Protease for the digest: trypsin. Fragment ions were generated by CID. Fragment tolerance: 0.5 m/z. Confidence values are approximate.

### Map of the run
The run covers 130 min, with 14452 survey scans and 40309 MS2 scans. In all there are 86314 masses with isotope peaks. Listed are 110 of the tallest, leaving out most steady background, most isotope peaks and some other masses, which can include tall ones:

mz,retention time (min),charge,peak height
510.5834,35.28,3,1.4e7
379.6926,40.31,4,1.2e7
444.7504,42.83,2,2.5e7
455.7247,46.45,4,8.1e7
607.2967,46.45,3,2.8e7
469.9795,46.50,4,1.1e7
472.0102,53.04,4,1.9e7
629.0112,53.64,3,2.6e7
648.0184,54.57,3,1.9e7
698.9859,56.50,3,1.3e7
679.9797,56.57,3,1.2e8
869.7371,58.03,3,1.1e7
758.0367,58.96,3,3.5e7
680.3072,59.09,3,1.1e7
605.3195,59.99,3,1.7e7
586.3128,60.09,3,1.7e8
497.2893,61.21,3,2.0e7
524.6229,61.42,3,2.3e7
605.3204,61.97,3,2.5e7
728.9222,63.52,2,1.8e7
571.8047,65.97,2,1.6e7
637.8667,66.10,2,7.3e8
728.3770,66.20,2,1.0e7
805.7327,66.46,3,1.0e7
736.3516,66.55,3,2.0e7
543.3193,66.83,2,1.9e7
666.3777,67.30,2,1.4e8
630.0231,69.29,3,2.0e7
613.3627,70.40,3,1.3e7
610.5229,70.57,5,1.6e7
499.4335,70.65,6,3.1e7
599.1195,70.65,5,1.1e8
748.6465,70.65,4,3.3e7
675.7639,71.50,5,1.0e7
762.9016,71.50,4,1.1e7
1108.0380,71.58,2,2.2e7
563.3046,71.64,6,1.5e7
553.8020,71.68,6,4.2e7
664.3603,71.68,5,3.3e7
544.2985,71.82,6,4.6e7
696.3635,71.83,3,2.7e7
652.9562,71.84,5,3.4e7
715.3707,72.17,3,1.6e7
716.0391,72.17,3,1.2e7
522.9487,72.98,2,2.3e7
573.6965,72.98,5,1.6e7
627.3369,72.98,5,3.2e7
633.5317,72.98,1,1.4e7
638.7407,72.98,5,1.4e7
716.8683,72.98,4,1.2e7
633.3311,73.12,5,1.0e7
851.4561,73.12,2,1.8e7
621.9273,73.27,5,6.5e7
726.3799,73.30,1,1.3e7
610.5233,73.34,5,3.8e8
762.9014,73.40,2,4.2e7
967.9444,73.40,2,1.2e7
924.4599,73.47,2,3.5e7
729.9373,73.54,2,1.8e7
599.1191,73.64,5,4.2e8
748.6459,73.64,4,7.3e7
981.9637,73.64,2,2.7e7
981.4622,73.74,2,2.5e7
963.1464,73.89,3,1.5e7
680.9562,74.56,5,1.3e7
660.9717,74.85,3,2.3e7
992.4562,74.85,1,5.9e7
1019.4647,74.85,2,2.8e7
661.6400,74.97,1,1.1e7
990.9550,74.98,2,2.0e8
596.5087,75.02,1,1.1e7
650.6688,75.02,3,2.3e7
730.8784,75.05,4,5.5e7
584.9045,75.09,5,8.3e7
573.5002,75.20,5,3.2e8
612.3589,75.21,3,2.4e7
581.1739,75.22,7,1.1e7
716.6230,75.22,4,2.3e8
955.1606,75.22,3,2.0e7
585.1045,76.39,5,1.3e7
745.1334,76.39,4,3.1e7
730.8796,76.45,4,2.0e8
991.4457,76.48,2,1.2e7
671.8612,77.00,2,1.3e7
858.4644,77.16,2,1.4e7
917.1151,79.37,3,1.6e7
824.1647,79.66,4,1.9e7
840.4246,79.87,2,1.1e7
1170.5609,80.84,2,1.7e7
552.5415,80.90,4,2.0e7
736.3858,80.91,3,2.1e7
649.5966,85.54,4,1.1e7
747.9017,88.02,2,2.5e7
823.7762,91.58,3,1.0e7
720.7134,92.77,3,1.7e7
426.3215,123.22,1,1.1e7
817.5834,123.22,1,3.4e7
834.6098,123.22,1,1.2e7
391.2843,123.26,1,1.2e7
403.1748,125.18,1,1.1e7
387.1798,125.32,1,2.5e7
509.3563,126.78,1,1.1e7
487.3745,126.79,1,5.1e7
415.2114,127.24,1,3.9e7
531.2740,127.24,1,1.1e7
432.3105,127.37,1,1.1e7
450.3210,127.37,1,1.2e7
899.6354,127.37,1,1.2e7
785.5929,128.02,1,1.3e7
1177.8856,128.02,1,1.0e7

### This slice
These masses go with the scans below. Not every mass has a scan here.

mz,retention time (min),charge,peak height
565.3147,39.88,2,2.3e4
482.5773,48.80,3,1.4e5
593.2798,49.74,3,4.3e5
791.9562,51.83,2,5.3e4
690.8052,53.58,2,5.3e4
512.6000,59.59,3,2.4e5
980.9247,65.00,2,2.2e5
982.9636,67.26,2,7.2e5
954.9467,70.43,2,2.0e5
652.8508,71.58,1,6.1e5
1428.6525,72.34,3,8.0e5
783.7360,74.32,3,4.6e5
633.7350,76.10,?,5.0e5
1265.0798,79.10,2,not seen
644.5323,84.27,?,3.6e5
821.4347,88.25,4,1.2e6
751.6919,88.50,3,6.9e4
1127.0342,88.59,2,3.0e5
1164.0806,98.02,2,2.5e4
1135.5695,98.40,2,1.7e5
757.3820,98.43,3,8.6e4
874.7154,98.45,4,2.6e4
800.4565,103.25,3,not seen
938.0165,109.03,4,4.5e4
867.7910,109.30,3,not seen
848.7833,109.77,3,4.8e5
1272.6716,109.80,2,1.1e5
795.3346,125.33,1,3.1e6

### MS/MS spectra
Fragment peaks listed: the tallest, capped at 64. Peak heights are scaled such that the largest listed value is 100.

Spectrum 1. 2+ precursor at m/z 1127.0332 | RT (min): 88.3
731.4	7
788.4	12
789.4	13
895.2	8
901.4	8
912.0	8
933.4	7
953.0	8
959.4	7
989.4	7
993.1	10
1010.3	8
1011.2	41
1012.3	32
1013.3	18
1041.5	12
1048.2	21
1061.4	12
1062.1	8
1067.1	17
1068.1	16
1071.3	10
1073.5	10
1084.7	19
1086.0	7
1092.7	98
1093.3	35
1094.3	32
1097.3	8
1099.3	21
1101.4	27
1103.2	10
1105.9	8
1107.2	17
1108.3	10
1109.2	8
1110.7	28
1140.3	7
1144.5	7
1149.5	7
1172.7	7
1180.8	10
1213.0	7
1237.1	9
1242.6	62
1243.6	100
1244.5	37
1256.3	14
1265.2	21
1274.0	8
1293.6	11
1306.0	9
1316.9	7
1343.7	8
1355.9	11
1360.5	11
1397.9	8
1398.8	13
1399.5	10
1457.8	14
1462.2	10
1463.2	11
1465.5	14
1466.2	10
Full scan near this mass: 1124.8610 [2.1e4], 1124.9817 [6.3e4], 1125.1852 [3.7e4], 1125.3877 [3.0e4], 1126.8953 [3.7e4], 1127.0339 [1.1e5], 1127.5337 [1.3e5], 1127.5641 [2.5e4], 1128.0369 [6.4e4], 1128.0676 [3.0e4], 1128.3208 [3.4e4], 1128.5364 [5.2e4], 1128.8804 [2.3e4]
ID: EEEFDFDVPEDLGPLQFVK
Confidence in the match: 0.90
Peak labels: 731.4 y6; 788.4 y7; 895.2 b7-NH3; 901.4 y8; 933.4 y16(2+); 1011.2 b8; 1012.3 b8 13C; 1242.6 y11; 1465.5 b12

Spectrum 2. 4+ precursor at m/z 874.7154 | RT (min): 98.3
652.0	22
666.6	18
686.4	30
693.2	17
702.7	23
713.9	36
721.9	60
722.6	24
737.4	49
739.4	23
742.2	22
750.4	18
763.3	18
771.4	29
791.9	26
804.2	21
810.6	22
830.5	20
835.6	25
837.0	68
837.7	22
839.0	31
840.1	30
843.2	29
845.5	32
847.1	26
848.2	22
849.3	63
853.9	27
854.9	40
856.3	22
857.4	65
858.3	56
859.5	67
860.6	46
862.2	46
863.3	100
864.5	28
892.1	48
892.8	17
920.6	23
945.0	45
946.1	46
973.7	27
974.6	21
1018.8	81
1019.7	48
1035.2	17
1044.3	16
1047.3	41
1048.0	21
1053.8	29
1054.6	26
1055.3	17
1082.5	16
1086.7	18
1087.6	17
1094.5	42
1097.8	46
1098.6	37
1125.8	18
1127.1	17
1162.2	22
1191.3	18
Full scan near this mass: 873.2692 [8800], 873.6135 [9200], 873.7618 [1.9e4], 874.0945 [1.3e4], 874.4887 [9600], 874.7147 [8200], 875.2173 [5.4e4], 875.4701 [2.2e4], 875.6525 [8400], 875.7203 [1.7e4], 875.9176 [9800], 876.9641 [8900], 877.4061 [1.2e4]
ID: unidentified

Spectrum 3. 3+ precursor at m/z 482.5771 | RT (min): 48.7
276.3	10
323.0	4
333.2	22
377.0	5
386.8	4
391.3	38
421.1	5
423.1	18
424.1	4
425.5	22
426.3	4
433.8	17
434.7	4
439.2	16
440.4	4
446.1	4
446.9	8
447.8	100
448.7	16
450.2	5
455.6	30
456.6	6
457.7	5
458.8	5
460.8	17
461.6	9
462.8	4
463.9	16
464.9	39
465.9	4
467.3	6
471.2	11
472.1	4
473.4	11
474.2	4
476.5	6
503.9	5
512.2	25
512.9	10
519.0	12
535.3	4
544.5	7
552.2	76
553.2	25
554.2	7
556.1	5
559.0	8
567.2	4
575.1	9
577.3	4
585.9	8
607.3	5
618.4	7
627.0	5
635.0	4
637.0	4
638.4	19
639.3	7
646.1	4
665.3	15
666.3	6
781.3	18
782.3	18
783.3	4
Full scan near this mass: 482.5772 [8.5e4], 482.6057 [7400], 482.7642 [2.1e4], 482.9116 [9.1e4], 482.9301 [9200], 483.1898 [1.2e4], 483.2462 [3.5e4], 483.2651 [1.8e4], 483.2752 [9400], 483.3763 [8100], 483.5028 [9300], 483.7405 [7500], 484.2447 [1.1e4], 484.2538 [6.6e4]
ID: (cam)-KGNFNYIEFTR
Confidence in the match: 0.30
Other possibilities: K(cam)GNFNYIEFTR [0.15]
Localization is not certain.
Peak labels, assuming the first: 333.2 y5(2+); 391.3 b6(2+); 423.1 y3; 424.1 y3 13C; 447.8 b7(2+); 512.2 b8(2+); 552.2 y4; 553.2 y4 13C; 585.9 b9(2+); 665.3 y5; 666.3 y5 13C; 781.3 b6

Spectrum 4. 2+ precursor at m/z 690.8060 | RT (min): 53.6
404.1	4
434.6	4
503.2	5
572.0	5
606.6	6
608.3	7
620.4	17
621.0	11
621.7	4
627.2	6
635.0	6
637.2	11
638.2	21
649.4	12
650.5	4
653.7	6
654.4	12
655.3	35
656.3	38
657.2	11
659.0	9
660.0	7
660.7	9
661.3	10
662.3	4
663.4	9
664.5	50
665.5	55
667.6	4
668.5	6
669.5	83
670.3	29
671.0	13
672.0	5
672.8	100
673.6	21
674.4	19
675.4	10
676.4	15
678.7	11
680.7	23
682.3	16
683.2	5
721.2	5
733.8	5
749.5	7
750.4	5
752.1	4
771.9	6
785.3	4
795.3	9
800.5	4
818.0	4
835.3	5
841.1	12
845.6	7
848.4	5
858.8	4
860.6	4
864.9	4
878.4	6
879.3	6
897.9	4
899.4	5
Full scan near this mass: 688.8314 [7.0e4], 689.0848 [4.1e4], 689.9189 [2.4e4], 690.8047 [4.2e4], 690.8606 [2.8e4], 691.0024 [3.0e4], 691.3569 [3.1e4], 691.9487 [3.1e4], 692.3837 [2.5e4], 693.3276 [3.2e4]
ID: C(cam)DQVESWMVAR
Confidence in the match: 0.90
Peak labels: 404.1 b3; 503.2 b4; 749.5 y6; 878.4 y7

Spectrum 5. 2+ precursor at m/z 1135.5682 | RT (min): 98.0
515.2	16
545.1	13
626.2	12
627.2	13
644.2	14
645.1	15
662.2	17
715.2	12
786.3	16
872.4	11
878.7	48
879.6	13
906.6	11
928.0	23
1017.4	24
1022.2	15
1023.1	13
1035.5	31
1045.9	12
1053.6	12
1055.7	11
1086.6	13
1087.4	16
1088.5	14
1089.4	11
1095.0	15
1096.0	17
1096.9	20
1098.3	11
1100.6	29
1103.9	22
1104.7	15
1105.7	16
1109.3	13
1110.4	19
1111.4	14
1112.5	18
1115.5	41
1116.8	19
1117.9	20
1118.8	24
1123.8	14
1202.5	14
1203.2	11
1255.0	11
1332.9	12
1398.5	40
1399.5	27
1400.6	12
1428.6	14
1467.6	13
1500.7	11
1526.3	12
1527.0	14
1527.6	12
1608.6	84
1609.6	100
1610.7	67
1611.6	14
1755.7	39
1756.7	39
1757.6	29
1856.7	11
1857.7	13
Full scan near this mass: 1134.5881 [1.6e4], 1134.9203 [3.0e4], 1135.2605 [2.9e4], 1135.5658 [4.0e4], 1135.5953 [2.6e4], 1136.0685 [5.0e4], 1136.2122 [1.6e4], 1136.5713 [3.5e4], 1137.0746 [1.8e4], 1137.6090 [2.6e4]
ID: NSTIVFPLPVDMLQGIMGSNH
Confidence in the match: 0.99
Peak labels: 515.2 b5; 545.1 y5; 644.2 b6-H2O; 645.1 b6-NH3; 662.2 b6; 715.2 y7; 872.4 b8; 878.7 y16(2+); 928.0 y17(2+); 1035.5 y19(2+); 1087.4 y10; 1202.5 y11; 1398.5 y13; 1399.5 y13 13C; 1608.6 y15; 1609.6 y15 13C; 1755.7 y16; 1756.7 y16 13C; 1856.7 b17; 1857.7 b17 13C

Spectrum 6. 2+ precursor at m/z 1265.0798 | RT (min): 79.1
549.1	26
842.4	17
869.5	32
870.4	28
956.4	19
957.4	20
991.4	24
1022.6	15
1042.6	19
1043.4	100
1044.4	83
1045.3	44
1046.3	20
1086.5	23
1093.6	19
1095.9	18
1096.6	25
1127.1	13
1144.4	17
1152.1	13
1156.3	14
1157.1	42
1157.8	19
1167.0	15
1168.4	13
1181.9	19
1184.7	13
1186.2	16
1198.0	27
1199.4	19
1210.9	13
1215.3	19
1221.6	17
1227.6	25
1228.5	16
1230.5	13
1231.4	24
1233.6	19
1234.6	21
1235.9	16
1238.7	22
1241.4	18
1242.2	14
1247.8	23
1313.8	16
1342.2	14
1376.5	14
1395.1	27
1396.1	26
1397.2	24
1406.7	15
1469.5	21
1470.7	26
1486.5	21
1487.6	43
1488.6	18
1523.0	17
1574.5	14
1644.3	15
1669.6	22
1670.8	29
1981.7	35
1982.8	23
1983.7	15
ID: (cam)-YNLTPTIFFC(cam)ATPPDDGNLC(cam)R
Confidence in the match: 0.40
Peak labels: 549.1 b4; 842.4 b7-H2O; 1043.4 y9; 1044.4 y9 13C; 1144.4 y10; 1215.3 y11; 1469.5 b12-NH3; 1486.5 b12; 1669.6 y14

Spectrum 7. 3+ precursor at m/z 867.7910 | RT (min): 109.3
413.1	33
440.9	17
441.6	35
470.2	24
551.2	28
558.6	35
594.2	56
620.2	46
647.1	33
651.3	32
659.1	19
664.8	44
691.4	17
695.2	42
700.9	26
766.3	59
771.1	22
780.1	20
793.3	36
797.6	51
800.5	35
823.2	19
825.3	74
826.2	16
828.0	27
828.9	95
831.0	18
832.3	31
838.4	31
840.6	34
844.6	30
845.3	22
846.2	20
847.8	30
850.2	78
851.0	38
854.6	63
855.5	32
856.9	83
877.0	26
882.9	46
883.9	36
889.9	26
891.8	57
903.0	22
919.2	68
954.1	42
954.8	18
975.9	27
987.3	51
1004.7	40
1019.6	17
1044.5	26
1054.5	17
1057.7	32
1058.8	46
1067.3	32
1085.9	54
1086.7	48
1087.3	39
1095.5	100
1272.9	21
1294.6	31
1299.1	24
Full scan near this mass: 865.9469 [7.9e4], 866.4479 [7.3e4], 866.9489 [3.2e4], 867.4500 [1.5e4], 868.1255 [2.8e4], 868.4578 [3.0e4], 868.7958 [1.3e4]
ID: (cam)-AQNVPLPVSTLVEFVIAATDC(cam)TAK
Confidence in the match: 0.35
Peak labels: 470.2 b4; 594.2 y5; 695.2 y6; 766.3 y7; 882.9 b16(2+); 954.1 b18(2+); 1004.7 b19(2+)

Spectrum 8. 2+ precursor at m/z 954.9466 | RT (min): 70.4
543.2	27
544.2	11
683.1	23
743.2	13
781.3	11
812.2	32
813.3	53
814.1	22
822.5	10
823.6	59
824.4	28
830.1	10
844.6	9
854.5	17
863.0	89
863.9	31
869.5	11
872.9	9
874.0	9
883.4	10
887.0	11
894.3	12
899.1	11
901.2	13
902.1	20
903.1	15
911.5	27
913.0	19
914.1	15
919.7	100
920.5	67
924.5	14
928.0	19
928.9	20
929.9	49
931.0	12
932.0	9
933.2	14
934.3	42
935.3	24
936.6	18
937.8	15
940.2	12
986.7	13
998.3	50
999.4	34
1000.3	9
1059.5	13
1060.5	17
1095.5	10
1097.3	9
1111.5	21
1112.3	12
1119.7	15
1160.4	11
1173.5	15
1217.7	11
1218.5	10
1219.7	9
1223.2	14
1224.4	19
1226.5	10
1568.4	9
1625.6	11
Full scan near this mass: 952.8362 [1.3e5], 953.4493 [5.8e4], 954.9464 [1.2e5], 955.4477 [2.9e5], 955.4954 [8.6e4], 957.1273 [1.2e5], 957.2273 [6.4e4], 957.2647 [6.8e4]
ID: AIVGN(deam)NDLLWEDYEEK
Confidence in the match: 0.55
Other possibilities: AIVGNN(deam)DLLWEDYEEK [0.40]
Localization is not certain.
Peak labels, assuming the first: 683.1 y5; 781.3 b8-NH3; 812.2 y6; 813.3 y13(2+); 863.0 y14(2+); 883.4 a9; 894.3 b9-NH3; 911.5 b9; 919.7 y15(2+); 998.3 y7; 999.4 y7 13C; 1111.5 y8; 1112.3 y8 13C; 1224.4 y9; 1226.5 b11; 1568.4 y12; 1625.6 y13

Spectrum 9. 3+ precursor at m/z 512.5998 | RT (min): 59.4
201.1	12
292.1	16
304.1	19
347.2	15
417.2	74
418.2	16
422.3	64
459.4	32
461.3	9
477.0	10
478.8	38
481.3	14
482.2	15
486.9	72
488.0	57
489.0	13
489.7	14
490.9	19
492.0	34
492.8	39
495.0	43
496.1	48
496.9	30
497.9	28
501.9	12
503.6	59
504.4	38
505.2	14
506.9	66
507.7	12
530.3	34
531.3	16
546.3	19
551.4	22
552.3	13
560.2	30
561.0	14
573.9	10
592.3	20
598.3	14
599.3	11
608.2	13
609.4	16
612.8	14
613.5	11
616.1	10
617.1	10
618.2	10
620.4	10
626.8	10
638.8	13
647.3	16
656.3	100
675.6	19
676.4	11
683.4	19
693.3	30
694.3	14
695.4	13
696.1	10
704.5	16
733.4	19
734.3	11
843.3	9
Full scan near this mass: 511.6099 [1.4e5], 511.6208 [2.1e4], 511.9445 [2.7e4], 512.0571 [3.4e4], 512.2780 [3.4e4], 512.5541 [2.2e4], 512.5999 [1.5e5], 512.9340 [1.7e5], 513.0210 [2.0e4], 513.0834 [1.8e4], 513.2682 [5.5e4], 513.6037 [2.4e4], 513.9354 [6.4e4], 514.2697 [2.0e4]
ID: (cam)-LKENWDYLLER
Confidence in the match: 0.65
Peak labels: 304.1 y2; 347.2 y5(2+); 417.2 y3; 418.2 y3 13C; 422.3 b6(2+); 503.6 b7(2+); 506.9 prec-H2O(3+); 530.3 y4; 531.3 y4 13C; 560.2 b8(2+); 683.4 y10(2+); 693.3 y5; 694.3 y5 13C; 843.3 b6

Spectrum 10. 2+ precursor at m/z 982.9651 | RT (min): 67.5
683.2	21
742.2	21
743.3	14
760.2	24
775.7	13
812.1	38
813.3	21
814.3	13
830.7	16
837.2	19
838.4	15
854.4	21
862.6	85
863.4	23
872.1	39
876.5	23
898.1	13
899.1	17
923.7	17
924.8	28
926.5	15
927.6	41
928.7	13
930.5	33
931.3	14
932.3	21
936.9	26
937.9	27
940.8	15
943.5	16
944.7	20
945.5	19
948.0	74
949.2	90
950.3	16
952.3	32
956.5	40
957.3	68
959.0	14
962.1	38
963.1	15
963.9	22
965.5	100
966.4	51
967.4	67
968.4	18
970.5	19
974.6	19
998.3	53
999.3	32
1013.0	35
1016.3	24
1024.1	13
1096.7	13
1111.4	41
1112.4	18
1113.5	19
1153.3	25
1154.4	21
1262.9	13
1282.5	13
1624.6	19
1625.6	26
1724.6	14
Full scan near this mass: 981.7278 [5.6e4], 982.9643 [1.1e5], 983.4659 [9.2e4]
ID: (cam)-AIVGNNDLLWEDYEEK
Confidence in the match: 0.35
Peak labels: 683.2 y5; 812.1 y6; 813.3 y6 13C; 854.4 b8; 862.6 y14(2+); 967.4 b9; 968.4 b9 13C; 998.3 y7; 999.3 y7 13C; 1111.4 y8; 1112.4 y8 13C; 1282.5 b11; 1624.6 y13

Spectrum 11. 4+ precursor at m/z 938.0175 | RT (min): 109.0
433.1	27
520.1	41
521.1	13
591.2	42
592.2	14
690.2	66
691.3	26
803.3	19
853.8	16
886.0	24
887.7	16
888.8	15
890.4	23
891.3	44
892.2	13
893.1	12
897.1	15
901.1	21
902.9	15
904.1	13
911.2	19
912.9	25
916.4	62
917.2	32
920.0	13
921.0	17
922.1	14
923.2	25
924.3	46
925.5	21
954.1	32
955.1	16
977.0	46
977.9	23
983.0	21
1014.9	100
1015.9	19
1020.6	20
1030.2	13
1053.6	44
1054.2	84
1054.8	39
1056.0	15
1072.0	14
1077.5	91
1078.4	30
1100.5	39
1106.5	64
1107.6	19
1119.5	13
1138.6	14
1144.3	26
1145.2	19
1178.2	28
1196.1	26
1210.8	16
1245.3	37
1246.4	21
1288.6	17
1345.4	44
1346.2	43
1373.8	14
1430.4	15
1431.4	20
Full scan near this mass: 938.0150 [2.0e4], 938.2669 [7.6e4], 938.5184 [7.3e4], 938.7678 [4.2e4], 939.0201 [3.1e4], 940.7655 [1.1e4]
ID: APSQLALFSVSDKTGLVEFARSLASLGLSLVASGGTAK
Confidence in the match: 0.90
Peak labels: 433.1 y5; 520.1 y6; 521.1 y6 13C; 591.2 y7; 592.2 y7 13C; 690.2 y8; 691.3 y8 13C; 803.3 y9; 890.4 y10; 916.4 b27(3+); 1053.6 b31(3+); 1077.5 b32(3+); 1106.5 b33(3+); 1178.2 b36(3+); 1245.3 b24(2+); 1288.6 b25(2+); 1345.4 b26(2+); 1373.8 b27(2+); 1430.4 b28(2+)

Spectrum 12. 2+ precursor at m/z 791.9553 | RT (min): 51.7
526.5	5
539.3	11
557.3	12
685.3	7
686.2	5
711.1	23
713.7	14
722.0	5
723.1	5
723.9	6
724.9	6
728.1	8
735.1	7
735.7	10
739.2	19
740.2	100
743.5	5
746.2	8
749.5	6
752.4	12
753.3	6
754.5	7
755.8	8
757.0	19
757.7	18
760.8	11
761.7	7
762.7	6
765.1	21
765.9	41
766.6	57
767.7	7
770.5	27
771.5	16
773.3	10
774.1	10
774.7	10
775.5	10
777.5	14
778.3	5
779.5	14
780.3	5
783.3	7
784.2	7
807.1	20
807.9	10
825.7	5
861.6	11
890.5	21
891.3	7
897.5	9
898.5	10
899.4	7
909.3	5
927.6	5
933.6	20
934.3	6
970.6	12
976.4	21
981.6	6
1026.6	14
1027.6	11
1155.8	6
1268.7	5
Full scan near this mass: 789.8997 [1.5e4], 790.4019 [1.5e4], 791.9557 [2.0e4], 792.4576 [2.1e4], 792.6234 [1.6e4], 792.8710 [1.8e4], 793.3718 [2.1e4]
ID: KE(cam)LEEIVQPIISK
Confidence in the match: 0.20
Other possibilities: (cam)-KELEEIVQPIISK [0.10]; K(cam)ELEEIVQPIISK [0.05]
Localization is not certain.
Peak labels, assuming the first: 539.3 b4-H2O or y5-H2O; 557.3 b4 or y5; 685.3 y6; 728.1 y12(2+); 897.5 y8; 898.5 b7; 1026.6 y9 or b8; 1155.8 y10; 1268.7 y11

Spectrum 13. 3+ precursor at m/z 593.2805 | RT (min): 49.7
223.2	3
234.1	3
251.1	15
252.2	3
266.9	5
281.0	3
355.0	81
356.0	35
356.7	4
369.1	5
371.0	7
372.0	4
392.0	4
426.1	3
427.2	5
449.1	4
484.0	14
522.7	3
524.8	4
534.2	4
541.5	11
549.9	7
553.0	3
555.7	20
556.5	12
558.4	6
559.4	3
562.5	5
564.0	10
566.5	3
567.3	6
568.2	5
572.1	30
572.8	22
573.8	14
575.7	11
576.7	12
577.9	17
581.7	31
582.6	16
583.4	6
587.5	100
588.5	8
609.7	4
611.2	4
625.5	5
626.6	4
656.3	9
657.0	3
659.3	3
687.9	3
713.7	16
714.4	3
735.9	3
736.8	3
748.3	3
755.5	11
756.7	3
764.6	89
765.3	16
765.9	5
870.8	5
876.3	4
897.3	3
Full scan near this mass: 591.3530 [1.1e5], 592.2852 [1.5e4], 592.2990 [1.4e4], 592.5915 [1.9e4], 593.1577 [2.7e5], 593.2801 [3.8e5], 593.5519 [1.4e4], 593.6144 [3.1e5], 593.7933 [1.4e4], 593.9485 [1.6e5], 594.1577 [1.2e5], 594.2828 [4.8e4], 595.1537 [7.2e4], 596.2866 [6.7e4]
ID: unassigned

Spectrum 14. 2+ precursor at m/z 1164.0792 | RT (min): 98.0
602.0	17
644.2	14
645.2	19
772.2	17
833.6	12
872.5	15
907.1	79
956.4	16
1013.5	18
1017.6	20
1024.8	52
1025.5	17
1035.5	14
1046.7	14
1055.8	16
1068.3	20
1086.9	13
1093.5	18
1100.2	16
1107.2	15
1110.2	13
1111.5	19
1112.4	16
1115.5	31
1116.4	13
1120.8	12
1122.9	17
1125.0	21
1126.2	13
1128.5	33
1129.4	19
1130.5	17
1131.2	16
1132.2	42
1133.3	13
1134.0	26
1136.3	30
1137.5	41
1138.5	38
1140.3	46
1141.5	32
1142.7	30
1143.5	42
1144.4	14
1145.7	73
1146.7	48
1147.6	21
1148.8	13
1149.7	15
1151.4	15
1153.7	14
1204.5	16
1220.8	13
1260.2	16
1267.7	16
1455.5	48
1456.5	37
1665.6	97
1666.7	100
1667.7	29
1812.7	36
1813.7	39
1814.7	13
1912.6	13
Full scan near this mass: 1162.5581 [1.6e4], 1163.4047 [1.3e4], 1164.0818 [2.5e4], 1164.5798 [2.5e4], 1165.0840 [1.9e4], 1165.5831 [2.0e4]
ID: NSTIVFPLPVDMLQGIMGSNH(cam)
Confidence in the match: 0.40
Other possibilities: NSTIVFPLPVDMLQGIM(cam)GSNH [0.30]
Localization is not certain.
Peak labels, assuming the first: 602.0 y5; 644.2 b6-H2O; 645.2 b6-NH3; 772.2 y7; 833.6 y15(2+); 872.5 b8; 907.1 y16(2+); 956.4 y17(2+); 1013.5 y9; 1068.3 b10; 1107.2 y20(2+); 1455.5 y13; 1456.5 y13 13C; 1665.6 y15; 1666.7 y15 13C; 1812.7 y16; 1813.7 y16 13C

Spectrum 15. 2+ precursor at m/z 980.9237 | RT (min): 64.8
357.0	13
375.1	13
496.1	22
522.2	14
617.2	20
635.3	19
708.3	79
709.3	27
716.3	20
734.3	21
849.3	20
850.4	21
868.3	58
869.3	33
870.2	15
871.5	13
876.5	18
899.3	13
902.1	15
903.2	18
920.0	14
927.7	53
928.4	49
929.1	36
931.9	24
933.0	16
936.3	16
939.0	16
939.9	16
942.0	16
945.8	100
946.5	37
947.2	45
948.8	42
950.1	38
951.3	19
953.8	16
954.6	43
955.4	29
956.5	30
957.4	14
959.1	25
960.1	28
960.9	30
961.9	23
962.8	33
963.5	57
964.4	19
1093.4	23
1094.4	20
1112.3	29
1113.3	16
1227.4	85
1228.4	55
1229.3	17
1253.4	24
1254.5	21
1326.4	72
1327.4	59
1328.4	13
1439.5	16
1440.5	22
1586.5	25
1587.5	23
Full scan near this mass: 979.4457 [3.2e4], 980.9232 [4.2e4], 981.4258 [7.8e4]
ID: C(cam)TIFIVDEDC(cam)PDSFSR
Confidence in the match: 0.99
Peak labels: 357.0 b3-H2O; 375.1 b3; 496.1 y4; 522.2 b4; 617.2 b5-H2O; 635.3 b5; 708.3 y6; 709.3 y6 13C; 716.3 b6-H2O; 734.3 b6; 849.3 b7; 868.3 y7; 869.3 y7 13C; 1093.4 b9; 1094.4 b9 13C; 1112.3 y9; 1113.3 y9 13C; 1227.4 y10; 1228.4 y10 13C; 1253.4 b10; 1254.5 b10 13C; 1326.4 y11; 1327.4 y11 13C; 1439.5 y12; 1586.5 y13; 1587.5 y13 13C

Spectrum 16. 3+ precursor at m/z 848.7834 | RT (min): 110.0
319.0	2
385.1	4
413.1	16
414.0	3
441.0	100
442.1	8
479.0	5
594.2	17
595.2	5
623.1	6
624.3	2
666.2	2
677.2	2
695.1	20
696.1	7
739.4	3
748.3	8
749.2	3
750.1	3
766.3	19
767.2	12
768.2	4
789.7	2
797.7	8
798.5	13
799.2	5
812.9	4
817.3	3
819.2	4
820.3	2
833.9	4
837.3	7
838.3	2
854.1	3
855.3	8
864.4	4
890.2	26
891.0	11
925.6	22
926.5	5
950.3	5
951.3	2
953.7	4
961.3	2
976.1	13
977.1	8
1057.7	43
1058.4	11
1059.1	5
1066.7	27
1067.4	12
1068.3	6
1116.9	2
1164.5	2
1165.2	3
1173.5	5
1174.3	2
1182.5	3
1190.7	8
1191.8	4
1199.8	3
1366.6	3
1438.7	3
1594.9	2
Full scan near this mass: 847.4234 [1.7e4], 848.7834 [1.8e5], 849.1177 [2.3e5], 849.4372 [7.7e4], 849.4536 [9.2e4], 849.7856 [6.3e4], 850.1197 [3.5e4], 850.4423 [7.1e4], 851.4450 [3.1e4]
ID: AQNVPLPVSTLVEFVIAATDC(cam)TAK
Confidence in the match: 0.99
Peak labels: 319.0 y3; 413.1 b4; 414.0 b4 13C; 479.0 y4; 594.2 y5; 595.2 y5 13C; 677.2 y6-H2O; 695.1 y6; 696.1 y6 13C; 739.4 b14-H2O(2+); 766.3 y7; 767.2 y7 13C; 819.2 y8-H2O; 820.3 y8-H2O 13C; 837.3 y8; 838.3 y8 13C; 890.2 b17(2+); 925.6 b18(2+); 950.3 y9; 951.3 y9 13C; 976.1 b19(2+); 1057.7 y20-H2O(2+); 1066.7 y20(2+); 1173.5 y22(2+); 1190.7 b23-H2O(2+); 1594.9 b15

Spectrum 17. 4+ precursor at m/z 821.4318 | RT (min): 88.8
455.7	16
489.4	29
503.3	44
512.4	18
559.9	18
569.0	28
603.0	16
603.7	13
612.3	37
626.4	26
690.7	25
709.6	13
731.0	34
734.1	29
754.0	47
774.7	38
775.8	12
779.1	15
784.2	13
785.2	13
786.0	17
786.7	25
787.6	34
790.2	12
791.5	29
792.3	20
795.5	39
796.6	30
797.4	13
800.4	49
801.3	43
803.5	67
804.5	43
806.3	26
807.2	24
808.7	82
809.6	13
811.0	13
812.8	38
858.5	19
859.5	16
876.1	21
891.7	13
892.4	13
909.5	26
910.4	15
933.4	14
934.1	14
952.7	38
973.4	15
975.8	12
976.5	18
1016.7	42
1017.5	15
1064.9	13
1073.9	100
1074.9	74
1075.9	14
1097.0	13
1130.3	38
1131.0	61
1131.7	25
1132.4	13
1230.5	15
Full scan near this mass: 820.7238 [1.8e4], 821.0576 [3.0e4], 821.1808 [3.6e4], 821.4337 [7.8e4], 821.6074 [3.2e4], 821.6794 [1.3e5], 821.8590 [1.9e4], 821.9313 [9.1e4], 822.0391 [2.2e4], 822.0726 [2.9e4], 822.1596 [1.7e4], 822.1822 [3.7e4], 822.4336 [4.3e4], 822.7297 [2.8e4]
ID: IRVENPNSLLDQSTALLTLWVDREGEN(deam)AK
Confidence in the match: 0.80
Peak labels: 512.4 b9(2+); 569.0 b10(2+); 603.0 y10(2+); 612.3 b5; 626.4 b11(2+); 734.1 b13(2+); 806.3 b7-NH3; 858.5 y15(2+); 892.4 b8-H2O; 933.4 b17(2+); 952.7 y17(2+); 1016.7 y18(2+); 1073.9 y19(2+); 1131.0 y20(2+); 1230.5 y22(2+)

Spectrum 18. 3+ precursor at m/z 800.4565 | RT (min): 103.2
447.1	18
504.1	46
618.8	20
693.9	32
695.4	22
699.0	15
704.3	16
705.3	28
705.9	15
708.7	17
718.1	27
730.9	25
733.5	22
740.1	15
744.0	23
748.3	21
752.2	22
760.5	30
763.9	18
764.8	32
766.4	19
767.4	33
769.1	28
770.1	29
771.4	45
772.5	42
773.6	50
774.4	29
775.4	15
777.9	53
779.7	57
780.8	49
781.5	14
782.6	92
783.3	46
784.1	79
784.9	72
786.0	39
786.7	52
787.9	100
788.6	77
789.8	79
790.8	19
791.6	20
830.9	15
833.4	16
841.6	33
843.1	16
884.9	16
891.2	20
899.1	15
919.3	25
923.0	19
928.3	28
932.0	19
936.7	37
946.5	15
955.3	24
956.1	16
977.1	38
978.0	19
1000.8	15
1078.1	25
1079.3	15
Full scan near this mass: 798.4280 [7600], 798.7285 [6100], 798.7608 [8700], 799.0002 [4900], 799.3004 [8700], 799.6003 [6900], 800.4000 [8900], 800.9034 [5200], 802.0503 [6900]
ID: (cam)-VTLTLPVLNAAQSIIFVATGEGK
Confidence in the match: 0.30
Other possibilities: VTLTLPVLNAAQSIIFVATGE(cam)GK [0.05]
Localization is not certain.
Peak labels, assuming the first: 740.1 b14(2+); 781.5 b7; 955.3 b18(2+)

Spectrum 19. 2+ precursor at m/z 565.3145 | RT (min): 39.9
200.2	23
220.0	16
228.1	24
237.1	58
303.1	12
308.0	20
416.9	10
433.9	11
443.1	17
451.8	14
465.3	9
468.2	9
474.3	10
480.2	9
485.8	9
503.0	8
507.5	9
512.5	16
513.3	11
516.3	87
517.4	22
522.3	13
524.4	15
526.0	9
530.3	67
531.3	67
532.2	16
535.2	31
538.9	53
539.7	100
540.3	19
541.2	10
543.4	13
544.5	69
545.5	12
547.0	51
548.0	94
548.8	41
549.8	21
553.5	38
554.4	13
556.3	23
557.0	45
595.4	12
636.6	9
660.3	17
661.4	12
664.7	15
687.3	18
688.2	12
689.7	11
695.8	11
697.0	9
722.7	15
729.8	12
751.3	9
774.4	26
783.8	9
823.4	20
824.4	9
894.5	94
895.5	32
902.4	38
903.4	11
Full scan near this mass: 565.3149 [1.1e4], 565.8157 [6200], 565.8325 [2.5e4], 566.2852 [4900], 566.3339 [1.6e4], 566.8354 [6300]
ID: (cam)-GLQSGVDIGVK
Confidence in the match: 0.20
Other possibilities: KVQSGNINAAK [0.05]
The evidence is split between these peptides.
Peak labels, assuming the first: 200.2 a2; 228.1 b2; 303.1 y3; 443.1 b4; 451.8 y9(2+); 531.3 y5; 532.2 y5 13C; 556.3 prec-H2O(2+); 687.3 y7; 774.4 y8; 902.4 y9; 903.4 y9 13C

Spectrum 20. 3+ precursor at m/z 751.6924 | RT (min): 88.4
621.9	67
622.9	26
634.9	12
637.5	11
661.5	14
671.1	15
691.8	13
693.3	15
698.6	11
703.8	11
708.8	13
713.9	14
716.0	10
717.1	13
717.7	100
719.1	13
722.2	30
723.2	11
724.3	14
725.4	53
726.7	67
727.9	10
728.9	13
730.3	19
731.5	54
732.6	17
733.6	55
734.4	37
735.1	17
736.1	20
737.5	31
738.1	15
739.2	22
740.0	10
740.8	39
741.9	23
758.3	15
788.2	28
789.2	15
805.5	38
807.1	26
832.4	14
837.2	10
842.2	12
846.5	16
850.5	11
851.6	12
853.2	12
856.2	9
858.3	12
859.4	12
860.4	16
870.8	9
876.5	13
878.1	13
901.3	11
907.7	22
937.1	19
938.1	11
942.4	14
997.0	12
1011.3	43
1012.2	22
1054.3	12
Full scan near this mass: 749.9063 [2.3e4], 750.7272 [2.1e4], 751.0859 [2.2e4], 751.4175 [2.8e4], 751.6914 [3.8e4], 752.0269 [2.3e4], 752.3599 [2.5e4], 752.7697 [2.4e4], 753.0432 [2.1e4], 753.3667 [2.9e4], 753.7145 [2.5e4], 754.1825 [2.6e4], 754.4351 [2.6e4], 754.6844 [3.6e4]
The same neutral mass as scan 1, at another charge and at about the same time. The peaks in common include scan 1's b8, y6 and y7.
ID: EEEFDFDVPEDLGPLQFVK
Confidence in the match: 0.90
Peak labels: 621.9 y11(2+); 728.9 y13(2+); 731.5 y6; 732.6 y6 13C; 733.6 b12(2+); 788.2 y7; 789.2 y7 13C; 1011.3 b8; 1012.2 b8 13C

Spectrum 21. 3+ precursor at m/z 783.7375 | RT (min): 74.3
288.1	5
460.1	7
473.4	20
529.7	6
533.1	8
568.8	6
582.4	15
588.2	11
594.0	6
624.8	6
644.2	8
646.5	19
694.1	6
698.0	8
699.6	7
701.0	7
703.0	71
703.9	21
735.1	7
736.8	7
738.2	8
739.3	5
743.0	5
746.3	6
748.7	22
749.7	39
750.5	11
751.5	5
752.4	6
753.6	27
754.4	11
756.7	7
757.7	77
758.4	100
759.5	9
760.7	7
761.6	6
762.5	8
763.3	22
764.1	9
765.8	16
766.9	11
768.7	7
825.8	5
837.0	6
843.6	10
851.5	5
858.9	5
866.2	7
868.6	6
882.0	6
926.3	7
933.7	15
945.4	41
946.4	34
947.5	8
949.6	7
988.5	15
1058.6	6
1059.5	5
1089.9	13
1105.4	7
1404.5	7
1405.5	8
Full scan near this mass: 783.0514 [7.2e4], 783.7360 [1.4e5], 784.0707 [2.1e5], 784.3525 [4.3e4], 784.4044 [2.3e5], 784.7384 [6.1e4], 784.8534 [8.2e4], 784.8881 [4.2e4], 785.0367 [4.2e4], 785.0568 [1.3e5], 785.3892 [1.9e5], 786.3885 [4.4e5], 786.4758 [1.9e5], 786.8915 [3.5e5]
ID: (cam)-HGGAVGIDGQDVQLPFLQGDLR
Confidence in the match: 0.45
Other possibilities: H(cam)GGAVGIDGQDVQLPFLQGDLR [0.15]
Localization is not certain.
Peak labels, assuming the first: 288.1 y2; 460.1 y4; 473.4 y8(2+); 529.7 y9(2+); 533.1 b11(2+); 582.4 b12(2+); 588.2 y5; 646.5 b13(2+); 701.0 y12(2+); 703.0 b14(2+); 746.3 b8-H2O; 945.4 y8; 1058.6 y9; 1404.5 b14; 1405.5 b14 13C

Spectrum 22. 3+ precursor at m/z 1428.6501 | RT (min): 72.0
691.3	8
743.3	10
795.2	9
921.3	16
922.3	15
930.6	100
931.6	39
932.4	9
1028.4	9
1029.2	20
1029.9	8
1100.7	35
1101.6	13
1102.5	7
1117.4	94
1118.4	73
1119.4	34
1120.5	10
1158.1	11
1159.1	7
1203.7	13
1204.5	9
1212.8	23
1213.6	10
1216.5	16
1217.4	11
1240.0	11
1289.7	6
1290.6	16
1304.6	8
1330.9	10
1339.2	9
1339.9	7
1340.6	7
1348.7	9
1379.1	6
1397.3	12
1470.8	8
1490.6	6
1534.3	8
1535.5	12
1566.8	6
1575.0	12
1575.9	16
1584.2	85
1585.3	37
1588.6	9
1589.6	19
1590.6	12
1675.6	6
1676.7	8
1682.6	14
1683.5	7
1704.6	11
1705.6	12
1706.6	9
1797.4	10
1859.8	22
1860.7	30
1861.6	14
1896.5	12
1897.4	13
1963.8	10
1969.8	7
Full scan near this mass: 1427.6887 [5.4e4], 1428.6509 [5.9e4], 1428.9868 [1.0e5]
ID: VEYTPYEEGVHSVDVTYDGSPVPSSPFQ(deam)VPVTEGC(cam)DPSR
Confidence in the match: 0.70
Peak labels: 691.3 y6; 795.2 y14(2+); 921.3 y8; 1029.2 y19(2+); 1100.7 y21(2+); 1117.4 y10; 1118.4 y10 13C; 1203.7 b22-H2O(2+); 1212.8 b22(2+); 1216.5 y11; 1217.4 y11 13C; 1240.0 y23(2+); 1290.6 y24(2+); 1304.6 b24(2+) or b11; 1339.2 b25-H2O(2+); 1339.9 y25(2+); 1584.2 b29(2+); 1589.6 y14; 1590.6 y14 13C; 1676.7 y15; 1682.6 b31(2+); 1704.6 b15; 1705.6 b15 13C; 1797.4 b33(2+); 1860.7 y17; 1861.6 y17 13C; 1896.5 y35(2+); 1963.8 b36(2+)

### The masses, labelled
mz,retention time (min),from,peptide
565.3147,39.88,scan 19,(cam)-GLQSGVDIGVK (only a guess)
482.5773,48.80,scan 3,(cam)-KGNFNYIEFTR (only a guess)
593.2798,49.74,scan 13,unknown
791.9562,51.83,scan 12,KE(cam)LEEIVQPIISK (only a guess)
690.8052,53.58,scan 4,C(cam)DQVESWMVAR
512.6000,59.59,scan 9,(cam)-LKENWDYLLER (uncertain)
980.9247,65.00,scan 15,C(cam)TIFIVDEDC(cam)PDSFSR
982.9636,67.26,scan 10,(cam)-AIVGNNDLLWEDYEEK (only a guess)
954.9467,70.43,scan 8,AIVGN(deam)NDLLWEDYEEK (site uncertain)
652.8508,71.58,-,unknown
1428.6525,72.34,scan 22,VEYTPYEEGVHSVDVTYDGSPVPSSPFQ(deam)VPVTEGC(cam)DPSR (uncertain)
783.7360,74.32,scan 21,(cam)-HGGAVGIDGQDVQLPFLQGDLR (only a guess)
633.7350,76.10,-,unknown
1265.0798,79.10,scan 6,(cam)-YNLTPTIFFC(cam)ATPPDDGNLC(cam)R (only a guess)
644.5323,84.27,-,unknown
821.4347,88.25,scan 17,IRVENPNSLLDQSTALLTLWVDREGEN(deam)AK (uncertain)
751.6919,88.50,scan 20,EEEFDFDVPEDLGPLQFVK
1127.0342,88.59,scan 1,EEEFDFDVPEDLGPLQFVK
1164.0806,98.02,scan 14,NSTIVFPLPVDMLQGIMGSNH(cam) (only a guess)
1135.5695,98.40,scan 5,NSTIVFPLPVDMLQGIMGSNH
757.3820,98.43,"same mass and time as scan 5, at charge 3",NSTIVFPLPVDMLQGIMGSNH
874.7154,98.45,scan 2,unknown
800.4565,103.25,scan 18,(cam)-VTLTLPVLNAAQSIIFVATGEGK (only a guess)
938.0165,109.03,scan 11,APSQLALFSVSDKTGLVEFARSLASLGLSLVASGGTAK
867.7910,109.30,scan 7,(cam)-AQNVPLPVSTLVEFVIAATDC(cam)TAK (only a guess)
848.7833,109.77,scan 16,AQNVPLPVSTLVEFVIAATDC(cam)TAK
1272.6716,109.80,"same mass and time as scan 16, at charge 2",AQNVPLPVSTLVEFVIAATDC(cam)TAK
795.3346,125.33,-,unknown